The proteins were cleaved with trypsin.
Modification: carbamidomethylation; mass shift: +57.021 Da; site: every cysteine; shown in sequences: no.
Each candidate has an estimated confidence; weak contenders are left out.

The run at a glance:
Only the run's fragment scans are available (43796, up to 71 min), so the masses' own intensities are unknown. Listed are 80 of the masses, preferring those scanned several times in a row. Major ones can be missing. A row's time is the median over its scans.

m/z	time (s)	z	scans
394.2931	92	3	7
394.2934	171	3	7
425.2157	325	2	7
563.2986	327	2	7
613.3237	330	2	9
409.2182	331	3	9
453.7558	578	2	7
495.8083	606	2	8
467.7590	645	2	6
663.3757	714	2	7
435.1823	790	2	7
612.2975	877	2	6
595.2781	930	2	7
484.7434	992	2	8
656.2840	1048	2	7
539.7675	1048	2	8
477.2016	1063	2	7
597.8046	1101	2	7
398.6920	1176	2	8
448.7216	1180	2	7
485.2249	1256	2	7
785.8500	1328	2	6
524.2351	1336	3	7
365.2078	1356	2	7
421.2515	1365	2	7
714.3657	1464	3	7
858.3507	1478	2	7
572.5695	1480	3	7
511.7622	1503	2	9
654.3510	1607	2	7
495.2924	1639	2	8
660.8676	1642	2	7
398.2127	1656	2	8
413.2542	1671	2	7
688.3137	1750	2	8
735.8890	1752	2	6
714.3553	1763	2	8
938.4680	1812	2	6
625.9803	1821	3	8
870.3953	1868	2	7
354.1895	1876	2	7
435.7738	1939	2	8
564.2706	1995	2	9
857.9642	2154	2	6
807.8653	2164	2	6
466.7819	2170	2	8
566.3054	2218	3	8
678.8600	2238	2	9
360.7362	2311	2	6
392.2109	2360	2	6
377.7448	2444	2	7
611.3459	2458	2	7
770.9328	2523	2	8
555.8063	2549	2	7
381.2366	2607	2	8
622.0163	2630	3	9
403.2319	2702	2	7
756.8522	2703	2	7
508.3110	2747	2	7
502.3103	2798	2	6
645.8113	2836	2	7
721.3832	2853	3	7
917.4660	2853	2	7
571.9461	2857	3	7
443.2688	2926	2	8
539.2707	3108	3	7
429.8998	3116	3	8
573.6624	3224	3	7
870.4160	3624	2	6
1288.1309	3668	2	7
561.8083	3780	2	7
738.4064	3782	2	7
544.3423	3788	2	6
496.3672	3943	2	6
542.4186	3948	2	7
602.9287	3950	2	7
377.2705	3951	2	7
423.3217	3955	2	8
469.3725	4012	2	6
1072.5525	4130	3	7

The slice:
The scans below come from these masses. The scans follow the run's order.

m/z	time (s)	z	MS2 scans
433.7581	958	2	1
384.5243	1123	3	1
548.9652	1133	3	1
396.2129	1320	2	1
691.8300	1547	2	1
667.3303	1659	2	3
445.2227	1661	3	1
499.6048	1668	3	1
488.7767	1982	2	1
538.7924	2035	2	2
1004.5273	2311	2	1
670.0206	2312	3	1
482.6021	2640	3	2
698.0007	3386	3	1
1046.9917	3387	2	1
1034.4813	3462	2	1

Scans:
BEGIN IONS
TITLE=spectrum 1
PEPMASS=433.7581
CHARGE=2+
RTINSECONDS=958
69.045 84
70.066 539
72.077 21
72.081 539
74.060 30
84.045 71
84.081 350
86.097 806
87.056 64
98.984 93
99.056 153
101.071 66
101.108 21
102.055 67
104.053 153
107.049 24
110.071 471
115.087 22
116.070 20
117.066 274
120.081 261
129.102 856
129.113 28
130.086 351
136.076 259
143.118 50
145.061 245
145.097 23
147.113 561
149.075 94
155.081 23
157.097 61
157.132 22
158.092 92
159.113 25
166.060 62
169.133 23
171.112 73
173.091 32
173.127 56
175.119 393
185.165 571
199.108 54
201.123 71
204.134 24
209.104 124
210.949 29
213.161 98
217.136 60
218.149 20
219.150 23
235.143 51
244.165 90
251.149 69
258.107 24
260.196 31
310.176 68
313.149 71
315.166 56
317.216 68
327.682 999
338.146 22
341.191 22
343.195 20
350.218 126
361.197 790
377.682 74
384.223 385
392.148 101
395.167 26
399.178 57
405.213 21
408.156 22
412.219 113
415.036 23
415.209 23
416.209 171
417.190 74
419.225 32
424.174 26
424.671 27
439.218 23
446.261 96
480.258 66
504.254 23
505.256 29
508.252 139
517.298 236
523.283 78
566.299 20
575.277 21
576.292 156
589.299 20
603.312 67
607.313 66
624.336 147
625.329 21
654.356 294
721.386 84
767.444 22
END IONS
Explained peaks: imm(V) = 72.081 | imm(E-H2O) = 84.045 | imm(K-NH3) = 84.081 | imm(L/I) = 86.097 | imm(K) = 101.108 | imm(E) = 102.055 | imm(H) = 110.071 | y1-H2O = 129.102 | y1-NH3 = 130.086 | GI-CO internal = 143.118 | y1 = 147.113 | GI internal = 171.112 | a2 = 185.165 | HA internal = 209.104 | b2 = 213.161 | LH internal = 251.149 | AEG internal = 258.107 | y2 = 260.196 | y3 = 317.216 | y6 2+ = 327.682 | HAE internal = 338.146 | b3 = 350.218 | y7 2+ = 384.223 | HAEG internal = 395.167 | y4 = 446.261 | y5 = 517.298 | b6 = 607.313 | y6 = 654.356 | y7 = 767.444
Shortlist:
- VLHAEGIK - 0.99

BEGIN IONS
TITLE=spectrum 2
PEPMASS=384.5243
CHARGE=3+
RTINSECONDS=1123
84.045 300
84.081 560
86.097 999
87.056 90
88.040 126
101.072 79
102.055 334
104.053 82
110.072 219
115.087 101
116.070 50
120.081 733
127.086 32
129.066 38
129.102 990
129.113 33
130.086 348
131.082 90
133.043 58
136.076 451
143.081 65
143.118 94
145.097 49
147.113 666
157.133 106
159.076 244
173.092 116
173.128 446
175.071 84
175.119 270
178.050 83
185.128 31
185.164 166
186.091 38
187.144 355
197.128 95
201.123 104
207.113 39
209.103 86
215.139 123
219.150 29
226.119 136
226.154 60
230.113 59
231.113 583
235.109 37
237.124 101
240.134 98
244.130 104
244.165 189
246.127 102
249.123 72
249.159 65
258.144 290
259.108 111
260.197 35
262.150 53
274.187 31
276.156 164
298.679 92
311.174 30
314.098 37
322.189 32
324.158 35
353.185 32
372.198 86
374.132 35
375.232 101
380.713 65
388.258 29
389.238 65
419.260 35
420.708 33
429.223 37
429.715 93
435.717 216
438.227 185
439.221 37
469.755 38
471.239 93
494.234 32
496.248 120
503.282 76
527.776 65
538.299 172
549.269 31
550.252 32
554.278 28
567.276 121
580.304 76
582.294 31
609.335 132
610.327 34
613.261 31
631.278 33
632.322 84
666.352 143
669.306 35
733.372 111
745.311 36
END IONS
Explained peaks: imm(E-H2O) = 84.045 | imm(K-NH3) = 84.081 | imm(L/I) = 86.097 | imm(N) = 87.056 | imm(D) = 88.040 | a1 = 102.055 | imm(F) = 120.081 | y1-H2O = 129.102 | y1-NH3 = 130.086 | y1 = 147.113 | a2 = 249.123 | y2-H2O = 258.144 | b2-H2O = 259.108 | y2 = 276.156 | y6-NH3 2+ = 372.198 | b3-H2O = 374.132 | y6 2+ = 380.713 | y3 = 389.238 | y7-H2O 2+ = 429.223 | y7-NH3 2+ = 429.715 | y7 2+ = 438.227 | y4 = 503.282 | b5-H2O = 631.278 | y5 = 632.322 | b6-H2O = 745.311
Shortlist:
- EFDKENIEK - 0.95

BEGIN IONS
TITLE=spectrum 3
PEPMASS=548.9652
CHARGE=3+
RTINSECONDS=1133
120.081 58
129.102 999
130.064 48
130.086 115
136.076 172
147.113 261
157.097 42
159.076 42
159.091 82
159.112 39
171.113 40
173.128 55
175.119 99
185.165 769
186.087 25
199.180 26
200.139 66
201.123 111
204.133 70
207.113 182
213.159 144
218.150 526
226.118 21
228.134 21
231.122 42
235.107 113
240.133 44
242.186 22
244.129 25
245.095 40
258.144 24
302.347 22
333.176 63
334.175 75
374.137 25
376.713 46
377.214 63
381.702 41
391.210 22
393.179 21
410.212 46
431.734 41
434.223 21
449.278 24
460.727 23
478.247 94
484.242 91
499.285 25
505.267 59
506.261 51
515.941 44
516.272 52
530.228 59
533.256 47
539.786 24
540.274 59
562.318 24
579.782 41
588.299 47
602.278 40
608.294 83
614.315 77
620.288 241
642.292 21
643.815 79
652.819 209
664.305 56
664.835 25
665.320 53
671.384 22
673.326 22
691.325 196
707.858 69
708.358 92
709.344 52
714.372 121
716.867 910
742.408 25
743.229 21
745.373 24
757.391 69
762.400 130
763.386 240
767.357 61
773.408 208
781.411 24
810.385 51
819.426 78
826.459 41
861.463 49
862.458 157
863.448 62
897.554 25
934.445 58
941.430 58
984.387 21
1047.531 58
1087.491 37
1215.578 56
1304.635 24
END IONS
Explained peaks: y1-H2O = 129.102 | y1-NH3 = 130.086 | y1 = 147.113 | AS internal = 159.076 | a2 = 185.165 | y2-H2O = 200.139 | y2-NH3 = 201.123 | b2 = 213.159 | y2 = 218.150 | KE-H2O internal = 240.133 | IK internal = 242.186 | DK internal = 244.129 | KE internal = 258.144 | y3 = 333.176 | y8 2+ = 410.212 | y13 3+ = 478.247 | IKEQ internal = 499.285 | y14 3+ = 515.941 | y14 3+ isotope = 516.272 | y5 = 533.256 | y11-NH3 2+ = 579.782 | y11 2+ = 588.299 | y6-H2O = 602.278 | y6 = 620.288 | y12-H2O 2+ = 643.815 | y12 2+ = 652.819 | y7 = 691.325 | y13-H2O 2+ = 707.858 | y13-NH3 2+ = 708.358 | b13 2+ = 714.372 | y13 2+ = 716.867 | y14 2+ = 773.408 | y8 = 819.426 | b7 = 826.459 | y9 = 934.445 | y10 = 1047.531 | y12 = 1304.635
Shortlist:
- VIKEQLDKASAEDAK - 0.99
Likely interfering peptide: KHINTWVAEKTEGK [z=3] - y2 = 204.133 | y4 = 434.223 | y5 = 562.318 | y7 = 762.400 | y8 = 861.463

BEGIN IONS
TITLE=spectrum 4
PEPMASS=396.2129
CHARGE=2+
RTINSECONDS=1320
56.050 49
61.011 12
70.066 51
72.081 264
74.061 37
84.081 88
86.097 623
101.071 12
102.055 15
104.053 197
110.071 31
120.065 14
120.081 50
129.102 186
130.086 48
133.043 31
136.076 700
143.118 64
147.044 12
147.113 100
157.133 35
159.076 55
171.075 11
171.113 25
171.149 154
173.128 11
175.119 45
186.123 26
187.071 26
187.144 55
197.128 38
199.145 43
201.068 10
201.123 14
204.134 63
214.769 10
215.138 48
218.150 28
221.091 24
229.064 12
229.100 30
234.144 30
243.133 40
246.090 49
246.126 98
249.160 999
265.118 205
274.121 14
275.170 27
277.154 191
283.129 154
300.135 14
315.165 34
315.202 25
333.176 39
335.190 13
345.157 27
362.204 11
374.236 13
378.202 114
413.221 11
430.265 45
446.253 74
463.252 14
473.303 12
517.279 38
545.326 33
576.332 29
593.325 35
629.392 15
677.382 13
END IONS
Explained peaks: imm(V) = 72.081 | imm(K-NH3) = 84.081 | imm(L/I) = 86.097 | imm(E) = 102.055 | imm(M) = 104.053 | y1-H2O = 129.102 | y1-NH3 = 130.086 | y1 = 147.113 | y2-H2O = 186.123 | y2 = 204.134 | b2-NH3 = 229.064 | b2 = 246.090 | y3-H2O = 315.165 | y3 = 333.176 | b3 = 345.157 | y5 = 545.326
Shortlist:
- MNVIEGK with an M+1 precursor - 0.70

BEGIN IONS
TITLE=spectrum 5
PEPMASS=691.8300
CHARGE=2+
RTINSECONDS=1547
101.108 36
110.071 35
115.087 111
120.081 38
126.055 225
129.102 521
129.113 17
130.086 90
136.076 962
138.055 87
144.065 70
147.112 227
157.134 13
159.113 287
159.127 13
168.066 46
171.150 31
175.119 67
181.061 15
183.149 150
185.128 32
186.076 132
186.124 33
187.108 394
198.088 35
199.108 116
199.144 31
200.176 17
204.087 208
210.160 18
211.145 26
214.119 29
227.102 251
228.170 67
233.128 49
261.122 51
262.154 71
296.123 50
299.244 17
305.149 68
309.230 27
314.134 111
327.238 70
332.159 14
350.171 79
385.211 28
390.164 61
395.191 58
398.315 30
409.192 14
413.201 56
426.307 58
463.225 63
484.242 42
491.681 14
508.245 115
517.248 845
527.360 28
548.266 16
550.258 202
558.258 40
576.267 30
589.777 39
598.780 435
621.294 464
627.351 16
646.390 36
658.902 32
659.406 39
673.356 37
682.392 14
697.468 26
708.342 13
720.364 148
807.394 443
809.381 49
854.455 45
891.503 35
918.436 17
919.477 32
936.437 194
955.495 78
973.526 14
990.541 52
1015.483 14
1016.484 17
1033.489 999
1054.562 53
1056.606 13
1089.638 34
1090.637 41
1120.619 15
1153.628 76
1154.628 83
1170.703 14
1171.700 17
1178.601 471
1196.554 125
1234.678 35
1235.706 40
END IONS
Explained peaks: imm(R) = 129.113 | imm(Y) = 136.076 | a2 = 159.113 | y1 = 175.119 | b2 = 187.108 | PE-CO internal = 199.108 | PE internal = 227.102 | YP-CO internal = 233.128 | YP internal = 261.122 | y2 = 262.154 | PES-H2O internal = 296.123 | PES internal = 314.134 | b3-H2O = 332.159 | b3 = 350.171 | YPE internal = 390.164 | y8-H2O 2+ = 395.191 | PESV internal = 413.201 | y4 = 463.225 | PESVA internal = 484.242 | y10-H2O 2+ = 508.245 | y10 2+ = 517.248 | y5 = 550.258 | b5-H2O = 558.258 | b5 = 576.267 | y11-H2O 2+ = 589.777 | y11 2+ = 598.780 | y6 = 621.294 | y7 = 720.364 | y8 = 807.394 | y9-H2O = 918.436 | y9 = 936.437 | y10-H2O = 1015.483 | y10-H2O isotope = 1016.484 | y10 = 1033.489 | y11 = 1196.554
Shortlist:
- SVYPESVASSNSR - 0.99

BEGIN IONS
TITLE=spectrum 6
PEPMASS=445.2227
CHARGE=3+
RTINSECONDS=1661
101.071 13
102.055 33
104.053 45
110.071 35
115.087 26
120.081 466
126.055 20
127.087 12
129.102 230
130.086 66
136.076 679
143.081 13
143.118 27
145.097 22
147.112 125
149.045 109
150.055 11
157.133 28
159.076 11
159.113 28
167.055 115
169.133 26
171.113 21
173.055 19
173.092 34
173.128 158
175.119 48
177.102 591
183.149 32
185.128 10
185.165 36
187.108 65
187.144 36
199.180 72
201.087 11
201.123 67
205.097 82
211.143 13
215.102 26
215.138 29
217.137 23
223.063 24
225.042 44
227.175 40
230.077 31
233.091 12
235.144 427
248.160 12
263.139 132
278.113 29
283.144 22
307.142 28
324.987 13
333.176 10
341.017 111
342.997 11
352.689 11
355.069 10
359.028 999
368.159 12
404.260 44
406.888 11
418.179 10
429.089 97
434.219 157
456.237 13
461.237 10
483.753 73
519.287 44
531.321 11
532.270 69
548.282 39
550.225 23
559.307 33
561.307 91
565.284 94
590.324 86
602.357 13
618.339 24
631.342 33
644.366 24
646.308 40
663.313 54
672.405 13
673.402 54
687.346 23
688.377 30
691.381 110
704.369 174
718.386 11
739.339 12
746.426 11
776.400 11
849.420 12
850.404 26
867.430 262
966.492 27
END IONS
Explained peaks: imm(F) = 120.081 | y1-H2O = 129.102 | y1-NH3 = 130.086 | imm(Y) = 136.076 | y1 = 147.112 | a2 = 177.102 | b2 = 205.097 | YV-CO internal = 235.144 | y2 = 248.160 | YV internal = 263.139 | YN internal = 278.113 | y6 2+ = 352.689 | b3 = 368.159 | y3 = 404.260 | y7 2+ = 434.219 | y8 2+ = 483.753 | y4 = 519.287 | y9 2+ = 565.284 | y5 = 590.324 | y6-NH3 = 687.346 | y6 = 704.369 | y7-H2O = 849.420 | y7-NH3 = 850.404 | y7 = 867.430 | y8 = 966.492
Shortlist:
- GFYVYNADRTK - 0.99

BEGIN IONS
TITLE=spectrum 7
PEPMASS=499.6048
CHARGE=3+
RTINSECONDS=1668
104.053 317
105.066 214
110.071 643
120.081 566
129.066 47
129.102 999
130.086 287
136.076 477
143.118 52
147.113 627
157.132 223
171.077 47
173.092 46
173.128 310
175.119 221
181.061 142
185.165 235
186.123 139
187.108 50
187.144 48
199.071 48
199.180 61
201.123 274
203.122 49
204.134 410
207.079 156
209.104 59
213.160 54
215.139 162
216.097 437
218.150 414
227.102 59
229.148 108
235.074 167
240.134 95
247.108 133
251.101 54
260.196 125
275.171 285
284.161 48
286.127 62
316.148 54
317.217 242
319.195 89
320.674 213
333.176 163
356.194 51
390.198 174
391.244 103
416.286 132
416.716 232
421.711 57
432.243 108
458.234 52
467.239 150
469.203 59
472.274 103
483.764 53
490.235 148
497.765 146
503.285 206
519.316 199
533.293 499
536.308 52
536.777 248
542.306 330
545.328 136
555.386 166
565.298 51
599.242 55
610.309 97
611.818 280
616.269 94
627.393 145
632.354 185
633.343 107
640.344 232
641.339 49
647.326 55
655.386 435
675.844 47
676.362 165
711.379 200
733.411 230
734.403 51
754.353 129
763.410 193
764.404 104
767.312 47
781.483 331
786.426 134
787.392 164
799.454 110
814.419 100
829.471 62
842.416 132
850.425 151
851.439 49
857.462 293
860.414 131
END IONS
Explained peaks: imm(M) = 104.053 | imm(H) = 110.071 | y1-H2O = 129.102 | y1-NH3 = 130.086 | y1 = 147.113 | y2-H2O = 186.123 | y2-NH3 = 187.108 | y2 = 204.134 | y3 = 275.171 | b6-H2O 2+ = 319.195 | y6 2+ = 320.674 | y7 2+ = 356.194 | y4 = 390.198 | y8 2+ = 421.711 | b9 2+ = 497.765 | y5 = 503.285 | b5 = 542.306 | b11 2+ = 611.818 | a6 = 627.393 | y6 = 640.344 | b6 = 655.386 | b13 2+ = 675.844 | y7 = 711.379 | b7 = 786.426 | a8 = 829.471 | y8 = 842.416 | b8 = 857.462
Shortlist:
- TRNIGIMAHIDAGK - 0.98

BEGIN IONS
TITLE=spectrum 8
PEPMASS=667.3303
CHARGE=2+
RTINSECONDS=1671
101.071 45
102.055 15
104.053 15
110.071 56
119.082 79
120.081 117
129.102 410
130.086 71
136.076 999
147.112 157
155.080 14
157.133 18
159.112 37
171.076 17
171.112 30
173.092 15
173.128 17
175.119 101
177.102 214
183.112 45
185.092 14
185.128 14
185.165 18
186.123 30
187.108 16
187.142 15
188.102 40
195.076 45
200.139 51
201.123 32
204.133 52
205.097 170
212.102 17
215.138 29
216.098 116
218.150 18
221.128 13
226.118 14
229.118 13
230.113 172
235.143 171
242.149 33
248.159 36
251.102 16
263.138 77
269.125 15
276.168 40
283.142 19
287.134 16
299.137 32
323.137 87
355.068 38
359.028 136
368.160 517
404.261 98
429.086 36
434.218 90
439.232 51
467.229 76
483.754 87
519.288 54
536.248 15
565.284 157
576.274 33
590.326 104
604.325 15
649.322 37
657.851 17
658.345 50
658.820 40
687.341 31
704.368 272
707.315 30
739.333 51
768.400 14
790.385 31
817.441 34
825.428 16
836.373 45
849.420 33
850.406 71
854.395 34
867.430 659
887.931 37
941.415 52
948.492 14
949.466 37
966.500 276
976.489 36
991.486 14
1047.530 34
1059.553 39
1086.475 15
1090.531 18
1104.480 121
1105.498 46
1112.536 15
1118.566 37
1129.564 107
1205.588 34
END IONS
Same neutral mass as scan 6, in a different charge state and at about the same time. The peaks in common include that scan's y4, y5, y6, y7, y7 2+, y8, y8 2+ and y9 2+.
Explained peaks: imm(F) = 120.081 | y1-H2O = 129.102 | y1-NH3 = 130.086 | imm(Y) = 136.076 | y1 = 147.112 | a2 = 177.102 | b2 = 205.097 | YV-CO internal = 235.143 | y2 = 248.159 | YV internal = 263.138 | b3 = 368.160 | y3 = 404.261 | y7 2+ = 434.218 | a4 = 439.232 | b4 = 467.229 | y8 2+ = 483.754 | y4 = 519.288 | y9 2+ = 565.284 | y5 = 590.326 | p-NH3 2+ = 658.820 | y6-NH3 = 687.341 | y6 = 704.368 | y7-H2O = 849.420 | y7-NH3 = 850.406 | y7 = 867.430 | y8-H2O = 948.492 | y8-NH3 = 949.466 | y8 = 966.500 | y9-NH3 = 1112.536 | y9 = 1129.564
Shortlist:
- GFYVYNADRTK - 0.99

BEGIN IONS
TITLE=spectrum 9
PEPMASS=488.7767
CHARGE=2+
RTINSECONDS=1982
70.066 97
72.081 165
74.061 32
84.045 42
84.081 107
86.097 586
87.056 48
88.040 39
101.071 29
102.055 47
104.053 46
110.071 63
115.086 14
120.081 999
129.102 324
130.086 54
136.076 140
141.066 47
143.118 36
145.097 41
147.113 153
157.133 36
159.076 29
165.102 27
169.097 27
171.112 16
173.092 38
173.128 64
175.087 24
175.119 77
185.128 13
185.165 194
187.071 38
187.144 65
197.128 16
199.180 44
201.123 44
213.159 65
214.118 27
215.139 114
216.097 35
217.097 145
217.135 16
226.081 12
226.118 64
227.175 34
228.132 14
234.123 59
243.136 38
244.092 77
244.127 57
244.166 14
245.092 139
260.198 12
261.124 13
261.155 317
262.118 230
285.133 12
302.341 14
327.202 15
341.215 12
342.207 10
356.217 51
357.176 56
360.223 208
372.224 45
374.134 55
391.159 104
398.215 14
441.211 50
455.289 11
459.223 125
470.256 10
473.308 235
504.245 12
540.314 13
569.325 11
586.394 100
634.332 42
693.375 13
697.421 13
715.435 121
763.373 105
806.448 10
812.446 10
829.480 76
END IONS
Explained peaks: imm(V) = 72.081 | imm(E-H2O) = 84.045 | imm(K-NH3) = 84.081 | imm(L/I) = 86.097 | imm(N) = 87.056 | imm(E) = 102.055 | imm(F) = 120.081 | y1-H2O = 129.102 | y1-NH3 = 130.086 | y1 = 147.113 | IV-CO internal = 185.165 | II-CO internal = 199.180 | IV internal = 213.159 | VN internal = 214.118 | NE-CO internal = 216.097 | NE-H2O internal = 226.081 | II internal = 227.175 | a2 = 234.123 | NE internal = 244.092 | y2-NH3 = 244.127 | b2-NH3 = 245.092 | y2 = 261.155 | b2 = 262.118 | IVN internal = 327.202 | EII internal = 356.217 | NEI internal = 357.176 | y3 = 360.223 | b3-NH3 = 374.134 | b3 = 391.159 | EIIV internal = 455.289 | y4 = 473.308 | b4 = 504.245 | y5 = 586.394 | y6-H2O = 697.421 | y6 = 715.435 | y7-NH3 = 812.446 | y7 = 829.480
Shortlist:
- FNEIIVNK - 0.99

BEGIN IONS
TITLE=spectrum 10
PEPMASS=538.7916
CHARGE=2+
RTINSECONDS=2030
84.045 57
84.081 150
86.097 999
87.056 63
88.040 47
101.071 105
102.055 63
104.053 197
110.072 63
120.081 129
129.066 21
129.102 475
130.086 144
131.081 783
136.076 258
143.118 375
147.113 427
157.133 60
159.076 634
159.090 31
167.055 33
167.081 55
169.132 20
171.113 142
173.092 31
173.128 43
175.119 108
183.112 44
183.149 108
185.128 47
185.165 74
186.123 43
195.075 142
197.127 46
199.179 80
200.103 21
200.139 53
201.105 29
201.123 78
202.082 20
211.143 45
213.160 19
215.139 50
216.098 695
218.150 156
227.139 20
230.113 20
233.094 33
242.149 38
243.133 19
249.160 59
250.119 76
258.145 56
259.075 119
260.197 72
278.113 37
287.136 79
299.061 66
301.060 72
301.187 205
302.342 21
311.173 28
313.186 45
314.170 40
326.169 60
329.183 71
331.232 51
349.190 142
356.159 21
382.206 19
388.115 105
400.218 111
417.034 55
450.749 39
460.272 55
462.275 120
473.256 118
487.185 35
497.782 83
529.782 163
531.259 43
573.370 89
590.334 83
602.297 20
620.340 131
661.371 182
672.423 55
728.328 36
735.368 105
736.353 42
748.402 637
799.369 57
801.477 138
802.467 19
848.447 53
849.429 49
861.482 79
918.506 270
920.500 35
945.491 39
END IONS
Explained peaks: imm(Q-NH3) = 84.045 | imm(K-NH3) = 84.081 | imm(L/I) = 86.097 | imm(Q) = 101.071 | imm(M) = 104.053 | AG internal = 129.066 | y1-H2O = 129.102 | y1-NH3 = 130.086 | a2 = 131.081 | GL-CO internal = 143.118 | y1 = 147.113 | b2 = 159.076 | GL internal = 171.113 | AQ internal = 200.103 | y2-H2O = 200.139 | y2-NH3 = 201.123 | b3 = 216.098 | y2 = 218.150 | QL internal = 242.149 | GLS internal = 258.145 | SAQ internal = 287.136 | a4 = 301.187 | b4-H2O = 311.173 | AQL internal = 313.186 | b4 = 329.183 | y3 = 349.190 | LSAQ internal = 400.218 | y9-H2O 2+ = 450.749 | y4 = 462.275 | p-H2O 2+ = 529.782 | y5 = 590.334 | y6 = 661.371 | y7 = 748.402 | y8 = 861.482 | y9 = 918.506
Shortlist:
- SAGLSAQLMAK - 0.99

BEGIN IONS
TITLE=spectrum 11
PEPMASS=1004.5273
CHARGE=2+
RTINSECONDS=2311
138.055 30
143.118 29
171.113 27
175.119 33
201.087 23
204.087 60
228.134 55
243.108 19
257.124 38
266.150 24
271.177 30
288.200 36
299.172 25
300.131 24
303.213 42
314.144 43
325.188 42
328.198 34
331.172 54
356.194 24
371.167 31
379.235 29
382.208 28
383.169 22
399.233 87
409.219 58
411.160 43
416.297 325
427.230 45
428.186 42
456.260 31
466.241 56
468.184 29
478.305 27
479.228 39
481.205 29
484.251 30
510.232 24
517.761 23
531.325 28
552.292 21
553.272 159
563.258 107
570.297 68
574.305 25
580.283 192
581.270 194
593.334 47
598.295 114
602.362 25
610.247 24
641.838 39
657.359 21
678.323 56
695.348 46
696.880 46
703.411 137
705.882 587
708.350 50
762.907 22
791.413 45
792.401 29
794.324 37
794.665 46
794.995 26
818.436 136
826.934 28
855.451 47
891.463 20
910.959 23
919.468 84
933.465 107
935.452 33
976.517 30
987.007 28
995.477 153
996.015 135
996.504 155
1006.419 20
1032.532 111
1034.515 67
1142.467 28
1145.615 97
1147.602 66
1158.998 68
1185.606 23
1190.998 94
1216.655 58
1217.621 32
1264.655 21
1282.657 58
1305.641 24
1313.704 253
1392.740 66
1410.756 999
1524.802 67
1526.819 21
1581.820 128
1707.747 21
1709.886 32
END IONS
Explained peaks: a2 = 143.118 | b2 = 171.113 | b3 = 228.134 | AGN internal = 243.108 | GAGA internal = 257.124 | PPA internal = 266.150 | a4 = 271.177 | b4 = 299.172 | GAGN internal = 300.131 | y2 = 303.213 | a5 = 328.198 | b5 = 356.194 | PPAL internal = 379.235 | a6 = 399.233 | b6-H2O = 409.219 | y3 = 416.297 | b6 = 427.230 | a7 = 456.260 | b7-H2O = 466.241 | PPALV internal = 478.305 | b7 = 484.251 | y4 = 531.325 | a8 = 570.297 | b8-H2O = 580.283 | b8-NH3 = 581.270 | PPALVD internal = 593.334 | b8 = 598.295 | y5 = 602.362 | y12 2+ = 657.359 | b9-NH3 = 678.323 | b9 = 695.348 | y13-H2O 2+ = 696.880 | y6 = 703.411 | y13 2+ = 705.882 | y14 2+ = 762.907 | y15 2+ = 791.413 | b10 = 792.401 | y7 = 818.436 | y16 2+ = 826.934 | y17 2+ = 855.451 | y19-NH3 2+ = 910.959 | y19 2+ = 919.468 | y8 = 933.465 | b12 = 976.517 | p-NH3 2+ = 996.015 | y9 = 1032.532 | y10 = 1145.615 | y11 = 1216.655 | b15 = 1305.641 | y12 = 1313.704 | y13-H2O = 1392.740 | y13 = 1410.756 | y14 = 1524.802 | y15 = 1581.820 | y17 = 1709.886
Shortlist:
- GIGAGAGNPPALVDDTADIRK - 0.99

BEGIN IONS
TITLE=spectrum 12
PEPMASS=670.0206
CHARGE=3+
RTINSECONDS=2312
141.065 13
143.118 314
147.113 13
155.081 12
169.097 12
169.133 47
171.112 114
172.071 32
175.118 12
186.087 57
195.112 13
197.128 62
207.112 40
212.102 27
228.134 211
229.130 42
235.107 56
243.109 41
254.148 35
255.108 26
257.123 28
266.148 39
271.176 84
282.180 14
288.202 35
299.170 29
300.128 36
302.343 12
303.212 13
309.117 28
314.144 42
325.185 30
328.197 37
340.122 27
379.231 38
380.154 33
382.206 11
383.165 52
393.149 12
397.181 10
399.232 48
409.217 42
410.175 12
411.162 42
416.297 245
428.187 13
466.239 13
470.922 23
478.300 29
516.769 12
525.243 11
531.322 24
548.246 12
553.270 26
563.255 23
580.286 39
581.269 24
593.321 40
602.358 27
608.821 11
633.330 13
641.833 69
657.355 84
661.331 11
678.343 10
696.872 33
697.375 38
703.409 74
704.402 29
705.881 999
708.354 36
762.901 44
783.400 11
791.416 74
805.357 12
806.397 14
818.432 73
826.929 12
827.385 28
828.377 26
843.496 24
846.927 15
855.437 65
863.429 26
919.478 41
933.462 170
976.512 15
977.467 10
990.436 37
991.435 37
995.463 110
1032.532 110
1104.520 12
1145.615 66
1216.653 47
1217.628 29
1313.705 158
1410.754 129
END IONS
The same neutral mass as scan 11, in a different charge state and at about the same time. Shared peaks include that scan's y12 2+, y13, y13 2+, y14 2+, y15 2+, y16 2+, y17 2+ and y19 2+.
Explained peaks: a2 = 143.118 | y1 = 147.113 | PA internal = 169.097 | b2 = 171.112 | GN internal = 172.071 | GAG internal = 186.087 | PP internal = 195.112 | NP internal = 212.102 | b3 = 228.134 | AGN internal = 243.109 | GAGA internal = 257.123 | PPA internal = 266.148 | a4 = 271.176 | PAL internal = 282.180 | b4 = 299.170 | GAGN internal = 300.128 | y2 = 303.212 | PPAL internal = 379.231 | b6-H2O = 409.217 | y3 = 416.297 | b7-H2O = 466.239 | PPALV internal = 478.300 | y9 2+ = 516.769 | y4 = 531.322 | b8-H2O = 580.286 | b8-NH3 = 581.269 | y5 = 602.358 | y11 2+ = 608.821 | y12 2+ = 657.355 | y13-H2O 2+ = 696.872 | y13-NH3 2+ = 697.375 | y6 = 703.409 | y13 2+ = 705.881 | y14 2+ = 762.901 | y15 2+ = 791.416 | y7 = 818.432 | y16 2+ = 826.929 | y17-NH3 2+ = 846.927 | y17 2+ = 855.437 | b11 = 863.429 | y19 2+ = 919.478 | y8 = 933.462 | b12 = 976.512 | y9 = 1032.532 | y10 = 1145.615 | y11 = 1216.653 | y12 = 1313.705 | y13 = 1410.754
Shortlist:
- GIGAGAGNPPALVDDTADIRK - 0.99

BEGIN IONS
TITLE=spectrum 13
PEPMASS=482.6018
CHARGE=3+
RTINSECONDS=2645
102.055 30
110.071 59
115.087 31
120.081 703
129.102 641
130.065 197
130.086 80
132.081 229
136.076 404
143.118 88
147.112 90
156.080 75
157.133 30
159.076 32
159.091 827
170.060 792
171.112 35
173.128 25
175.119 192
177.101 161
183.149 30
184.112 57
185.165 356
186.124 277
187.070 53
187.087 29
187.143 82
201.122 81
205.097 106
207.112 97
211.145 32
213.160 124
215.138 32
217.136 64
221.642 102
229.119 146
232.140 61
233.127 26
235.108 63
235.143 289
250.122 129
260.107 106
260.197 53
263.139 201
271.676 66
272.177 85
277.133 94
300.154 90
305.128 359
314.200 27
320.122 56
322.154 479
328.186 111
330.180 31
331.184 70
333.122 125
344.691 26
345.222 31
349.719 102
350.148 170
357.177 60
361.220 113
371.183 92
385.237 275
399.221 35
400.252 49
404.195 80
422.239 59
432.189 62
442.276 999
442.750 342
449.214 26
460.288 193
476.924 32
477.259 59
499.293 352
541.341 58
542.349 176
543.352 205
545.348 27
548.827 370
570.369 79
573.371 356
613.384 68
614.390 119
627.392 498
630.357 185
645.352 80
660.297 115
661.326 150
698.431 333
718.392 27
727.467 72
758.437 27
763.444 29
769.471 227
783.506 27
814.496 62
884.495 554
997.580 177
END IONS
Explained peaks: no ion series assigned
Shortlist: unassigned

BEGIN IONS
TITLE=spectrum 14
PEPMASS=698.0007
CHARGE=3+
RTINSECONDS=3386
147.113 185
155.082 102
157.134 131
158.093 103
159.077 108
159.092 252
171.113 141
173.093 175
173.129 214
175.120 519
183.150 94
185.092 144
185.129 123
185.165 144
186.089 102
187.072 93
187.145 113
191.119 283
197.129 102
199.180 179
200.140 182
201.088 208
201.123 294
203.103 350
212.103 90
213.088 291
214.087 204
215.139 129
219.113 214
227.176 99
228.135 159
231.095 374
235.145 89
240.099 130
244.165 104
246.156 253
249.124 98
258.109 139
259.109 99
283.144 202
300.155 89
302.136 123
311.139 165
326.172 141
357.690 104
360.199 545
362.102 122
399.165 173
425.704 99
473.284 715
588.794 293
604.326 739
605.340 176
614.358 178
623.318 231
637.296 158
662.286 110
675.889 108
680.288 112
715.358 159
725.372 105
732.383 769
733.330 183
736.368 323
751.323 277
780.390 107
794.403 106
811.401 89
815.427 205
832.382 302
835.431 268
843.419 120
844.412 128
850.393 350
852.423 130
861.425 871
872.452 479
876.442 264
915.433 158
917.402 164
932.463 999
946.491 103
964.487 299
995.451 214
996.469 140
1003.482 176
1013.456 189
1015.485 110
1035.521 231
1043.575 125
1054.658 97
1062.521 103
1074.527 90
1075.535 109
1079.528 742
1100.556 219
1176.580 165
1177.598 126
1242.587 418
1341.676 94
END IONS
Explained peaks: AT-H2O internal = 155.082 | y1-NH3 = 158.093 | TG internal = 159.077 | AV internal = 171.113 | AT internal = 173.093 | y1 = 175.120 | NA internal = 186.089 | FA-CO internal = 191.119 | LN-CO internal = 200.140 | EA internal = 201.088 | a2 = 203.103 | b2-H2O = 213.088 | FA internal = 219.113 | LN internal = 228.135 | b2 = 231.095 | EQ-H2O internal = 240.099 | y2 = 246.156 | EQ internal = 258.109 | YF-CO internal = 283.144 | b3 = 302.136 | YF internal = 311.139 | y3 = 360.199 | y4 = 473.284 | y5 = 604.326 | b7 = 680.288 | y6-NH3 = 715.358 | y6 = 732.383 | b8 = 751.323 | b9-H2O = 832.382 | y7-H2O = 843.419 | b9 = 850.393 | y7 = 861.425 | y8-NH3 = 915.433 | y8 = 932.463 | b10-H2O = 995.451 | b10 = 1013.456 | y9 = 1079.528 | y10 = 1242.587 | y11 = 1341.676
Shortlist:
- TEATGYGAVYFAEQMLNAR - 0.99

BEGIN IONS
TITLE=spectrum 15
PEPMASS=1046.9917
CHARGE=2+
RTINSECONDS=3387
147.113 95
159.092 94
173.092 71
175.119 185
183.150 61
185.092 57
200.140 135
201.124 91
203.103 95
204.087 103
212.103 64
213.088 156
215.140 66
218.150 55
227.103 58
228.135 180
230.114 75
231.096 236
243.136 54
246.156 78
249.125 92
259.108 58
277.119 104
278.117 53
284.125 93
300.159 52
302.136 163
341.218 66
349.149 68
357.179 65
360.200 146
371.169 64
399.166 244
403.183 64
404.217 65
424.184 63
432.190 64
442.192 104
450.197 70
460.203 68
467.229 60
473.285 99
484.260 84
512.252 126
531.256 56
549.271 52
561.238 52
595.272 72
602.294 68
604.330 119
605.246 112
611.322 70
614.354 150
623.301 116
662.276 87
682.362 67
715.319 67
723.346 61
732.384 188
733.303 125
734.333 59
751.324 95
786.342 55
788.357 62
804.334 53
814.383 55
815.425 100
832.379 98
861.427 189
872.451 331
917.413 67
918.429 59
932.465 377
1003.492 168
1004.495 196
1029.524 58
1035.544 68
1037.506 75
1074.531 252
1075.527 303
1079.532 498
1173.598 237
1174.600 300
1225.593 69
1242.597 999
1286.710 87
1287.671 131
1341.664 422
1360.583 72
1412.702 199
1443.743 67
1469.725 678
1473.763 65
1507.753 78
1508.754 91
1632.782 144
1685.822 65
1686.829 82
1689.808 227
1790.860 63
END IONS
Explained peaks: AT internal = 173.092 | y1 = 175.119 | LN-CO internal = 200.140 | a2 = 203.103 | ATG-H2O internal = 212.103 | b2-H2O = 213.088 | LN internal = 228.135 | ATG internal = 230.114 | b2 = 231.096 | y2 = 246.156 | GYG internal = 278.117 | b3-H2O = 284.125 | b3 = 302.136 | GYGA internal = 349.149 | y3 = 360.200 | b4 = 403.183 | b5-H2O = 442.192 | b5 = 460.203 | y4 = 473.285 | y5 = 604.330 | b7-H2O = 662.276 | y6 = 732.384 | b8 = 751.324 | b9-H2O = 832.379 | y7 = 861.427 | y8 = 932.465 | y9 = 1079.532 | y10 = 1242.597 | y11 = 1341.664 | y12 = 1412.702 | y13 = 1469.725 | y14 = 1632.782 | y15 = 1689.808 | y16 = 1790.860
Shortlist:
- TEATGYGAVYFAEQMLNAR with an M+1 precursor - 0.99

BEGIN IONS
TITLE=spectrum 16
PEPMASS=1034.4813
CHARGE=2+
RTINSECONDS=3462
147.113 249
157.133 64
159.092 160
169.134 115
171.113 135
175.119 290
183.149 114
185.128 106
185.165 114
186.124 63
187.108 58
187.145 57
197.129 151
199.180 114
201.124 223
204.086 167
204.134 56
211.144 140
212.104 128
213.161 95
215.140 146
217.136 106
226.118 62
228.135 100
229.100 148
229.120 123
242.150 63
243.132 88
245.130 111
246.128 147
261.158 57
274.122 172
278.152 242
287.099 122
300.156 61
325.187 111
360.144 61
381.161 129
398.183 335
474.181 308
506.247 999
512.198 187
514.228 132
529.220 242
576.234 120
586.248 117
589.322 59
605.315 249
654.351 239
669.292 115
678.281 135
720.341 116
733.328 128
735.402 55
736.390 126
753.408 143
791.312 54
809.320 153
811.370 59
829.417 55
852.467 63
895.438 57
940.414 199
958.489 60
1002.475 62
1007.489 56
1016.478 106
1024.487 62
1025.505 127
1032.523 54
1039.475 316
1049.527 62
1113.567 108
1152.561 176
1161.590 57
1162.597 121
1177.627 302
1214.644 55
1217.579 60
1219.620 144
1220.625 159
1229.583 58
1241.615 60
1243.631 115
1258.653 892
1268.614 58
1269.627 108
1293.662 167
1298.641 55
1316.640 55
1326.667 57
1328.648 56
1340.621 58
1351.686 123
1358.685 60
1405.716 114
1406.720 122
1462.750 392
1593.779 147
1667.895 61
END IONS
Explained peaks: y1 = 147.113 | GGP internal = 212.104 | y2 = 278.152 | PLN internal = 325.187 | b5 = 474.181 | y4 = 506.247 | y5 = 605.315 | y6 = 720.341 | b8-H2O = 791.312 | b8 = 809.320 | y10 = 1161.590 | y10 isotope = 1162.597 | y11-NH3 = 1241.615 | y11 = 1258.653 | y12 = 1405.716 | y12 isotope = 1406.720 | y13 = 1462.750 | y14 = 1593.779
Shortlist:
- MGGPMMGFPLNTLDVPMMK with an M+1 precursor - 0.99

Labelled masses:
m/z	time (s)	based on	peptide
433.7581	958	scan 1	VLHAEGIK
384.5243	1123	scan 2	EFDKENIEK
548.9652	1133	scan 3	VIKEQLDKASAEDAK
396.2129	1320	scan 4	MNVIEGK with an M+1 precursor (uncertain)
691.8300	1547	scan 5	SVYPESVASSNSR
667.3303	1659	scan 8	GFYVYNADRTK
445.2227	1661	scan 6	GFYVYNADRTK
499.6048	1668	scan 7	TRNIGIMAHIDAGK
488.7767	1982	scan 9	FNEIIVNK
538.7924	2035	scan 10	SAGLSAQLMAK
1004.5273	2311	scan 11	GIGAGAGNPPALVDDTADIRK
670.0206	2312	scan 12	GIGAGAGNPPALVDDTADIRK
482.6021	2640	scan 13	unknown
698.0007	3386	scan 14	TEATGYGAVYFAEQMLNAR
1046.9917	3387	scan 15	TEATGYGAVYFAEQMLNAR with an M+1 precursor
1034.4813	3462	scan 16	MGGPMMGFPLNTLDVPMMK with an M+1 precursor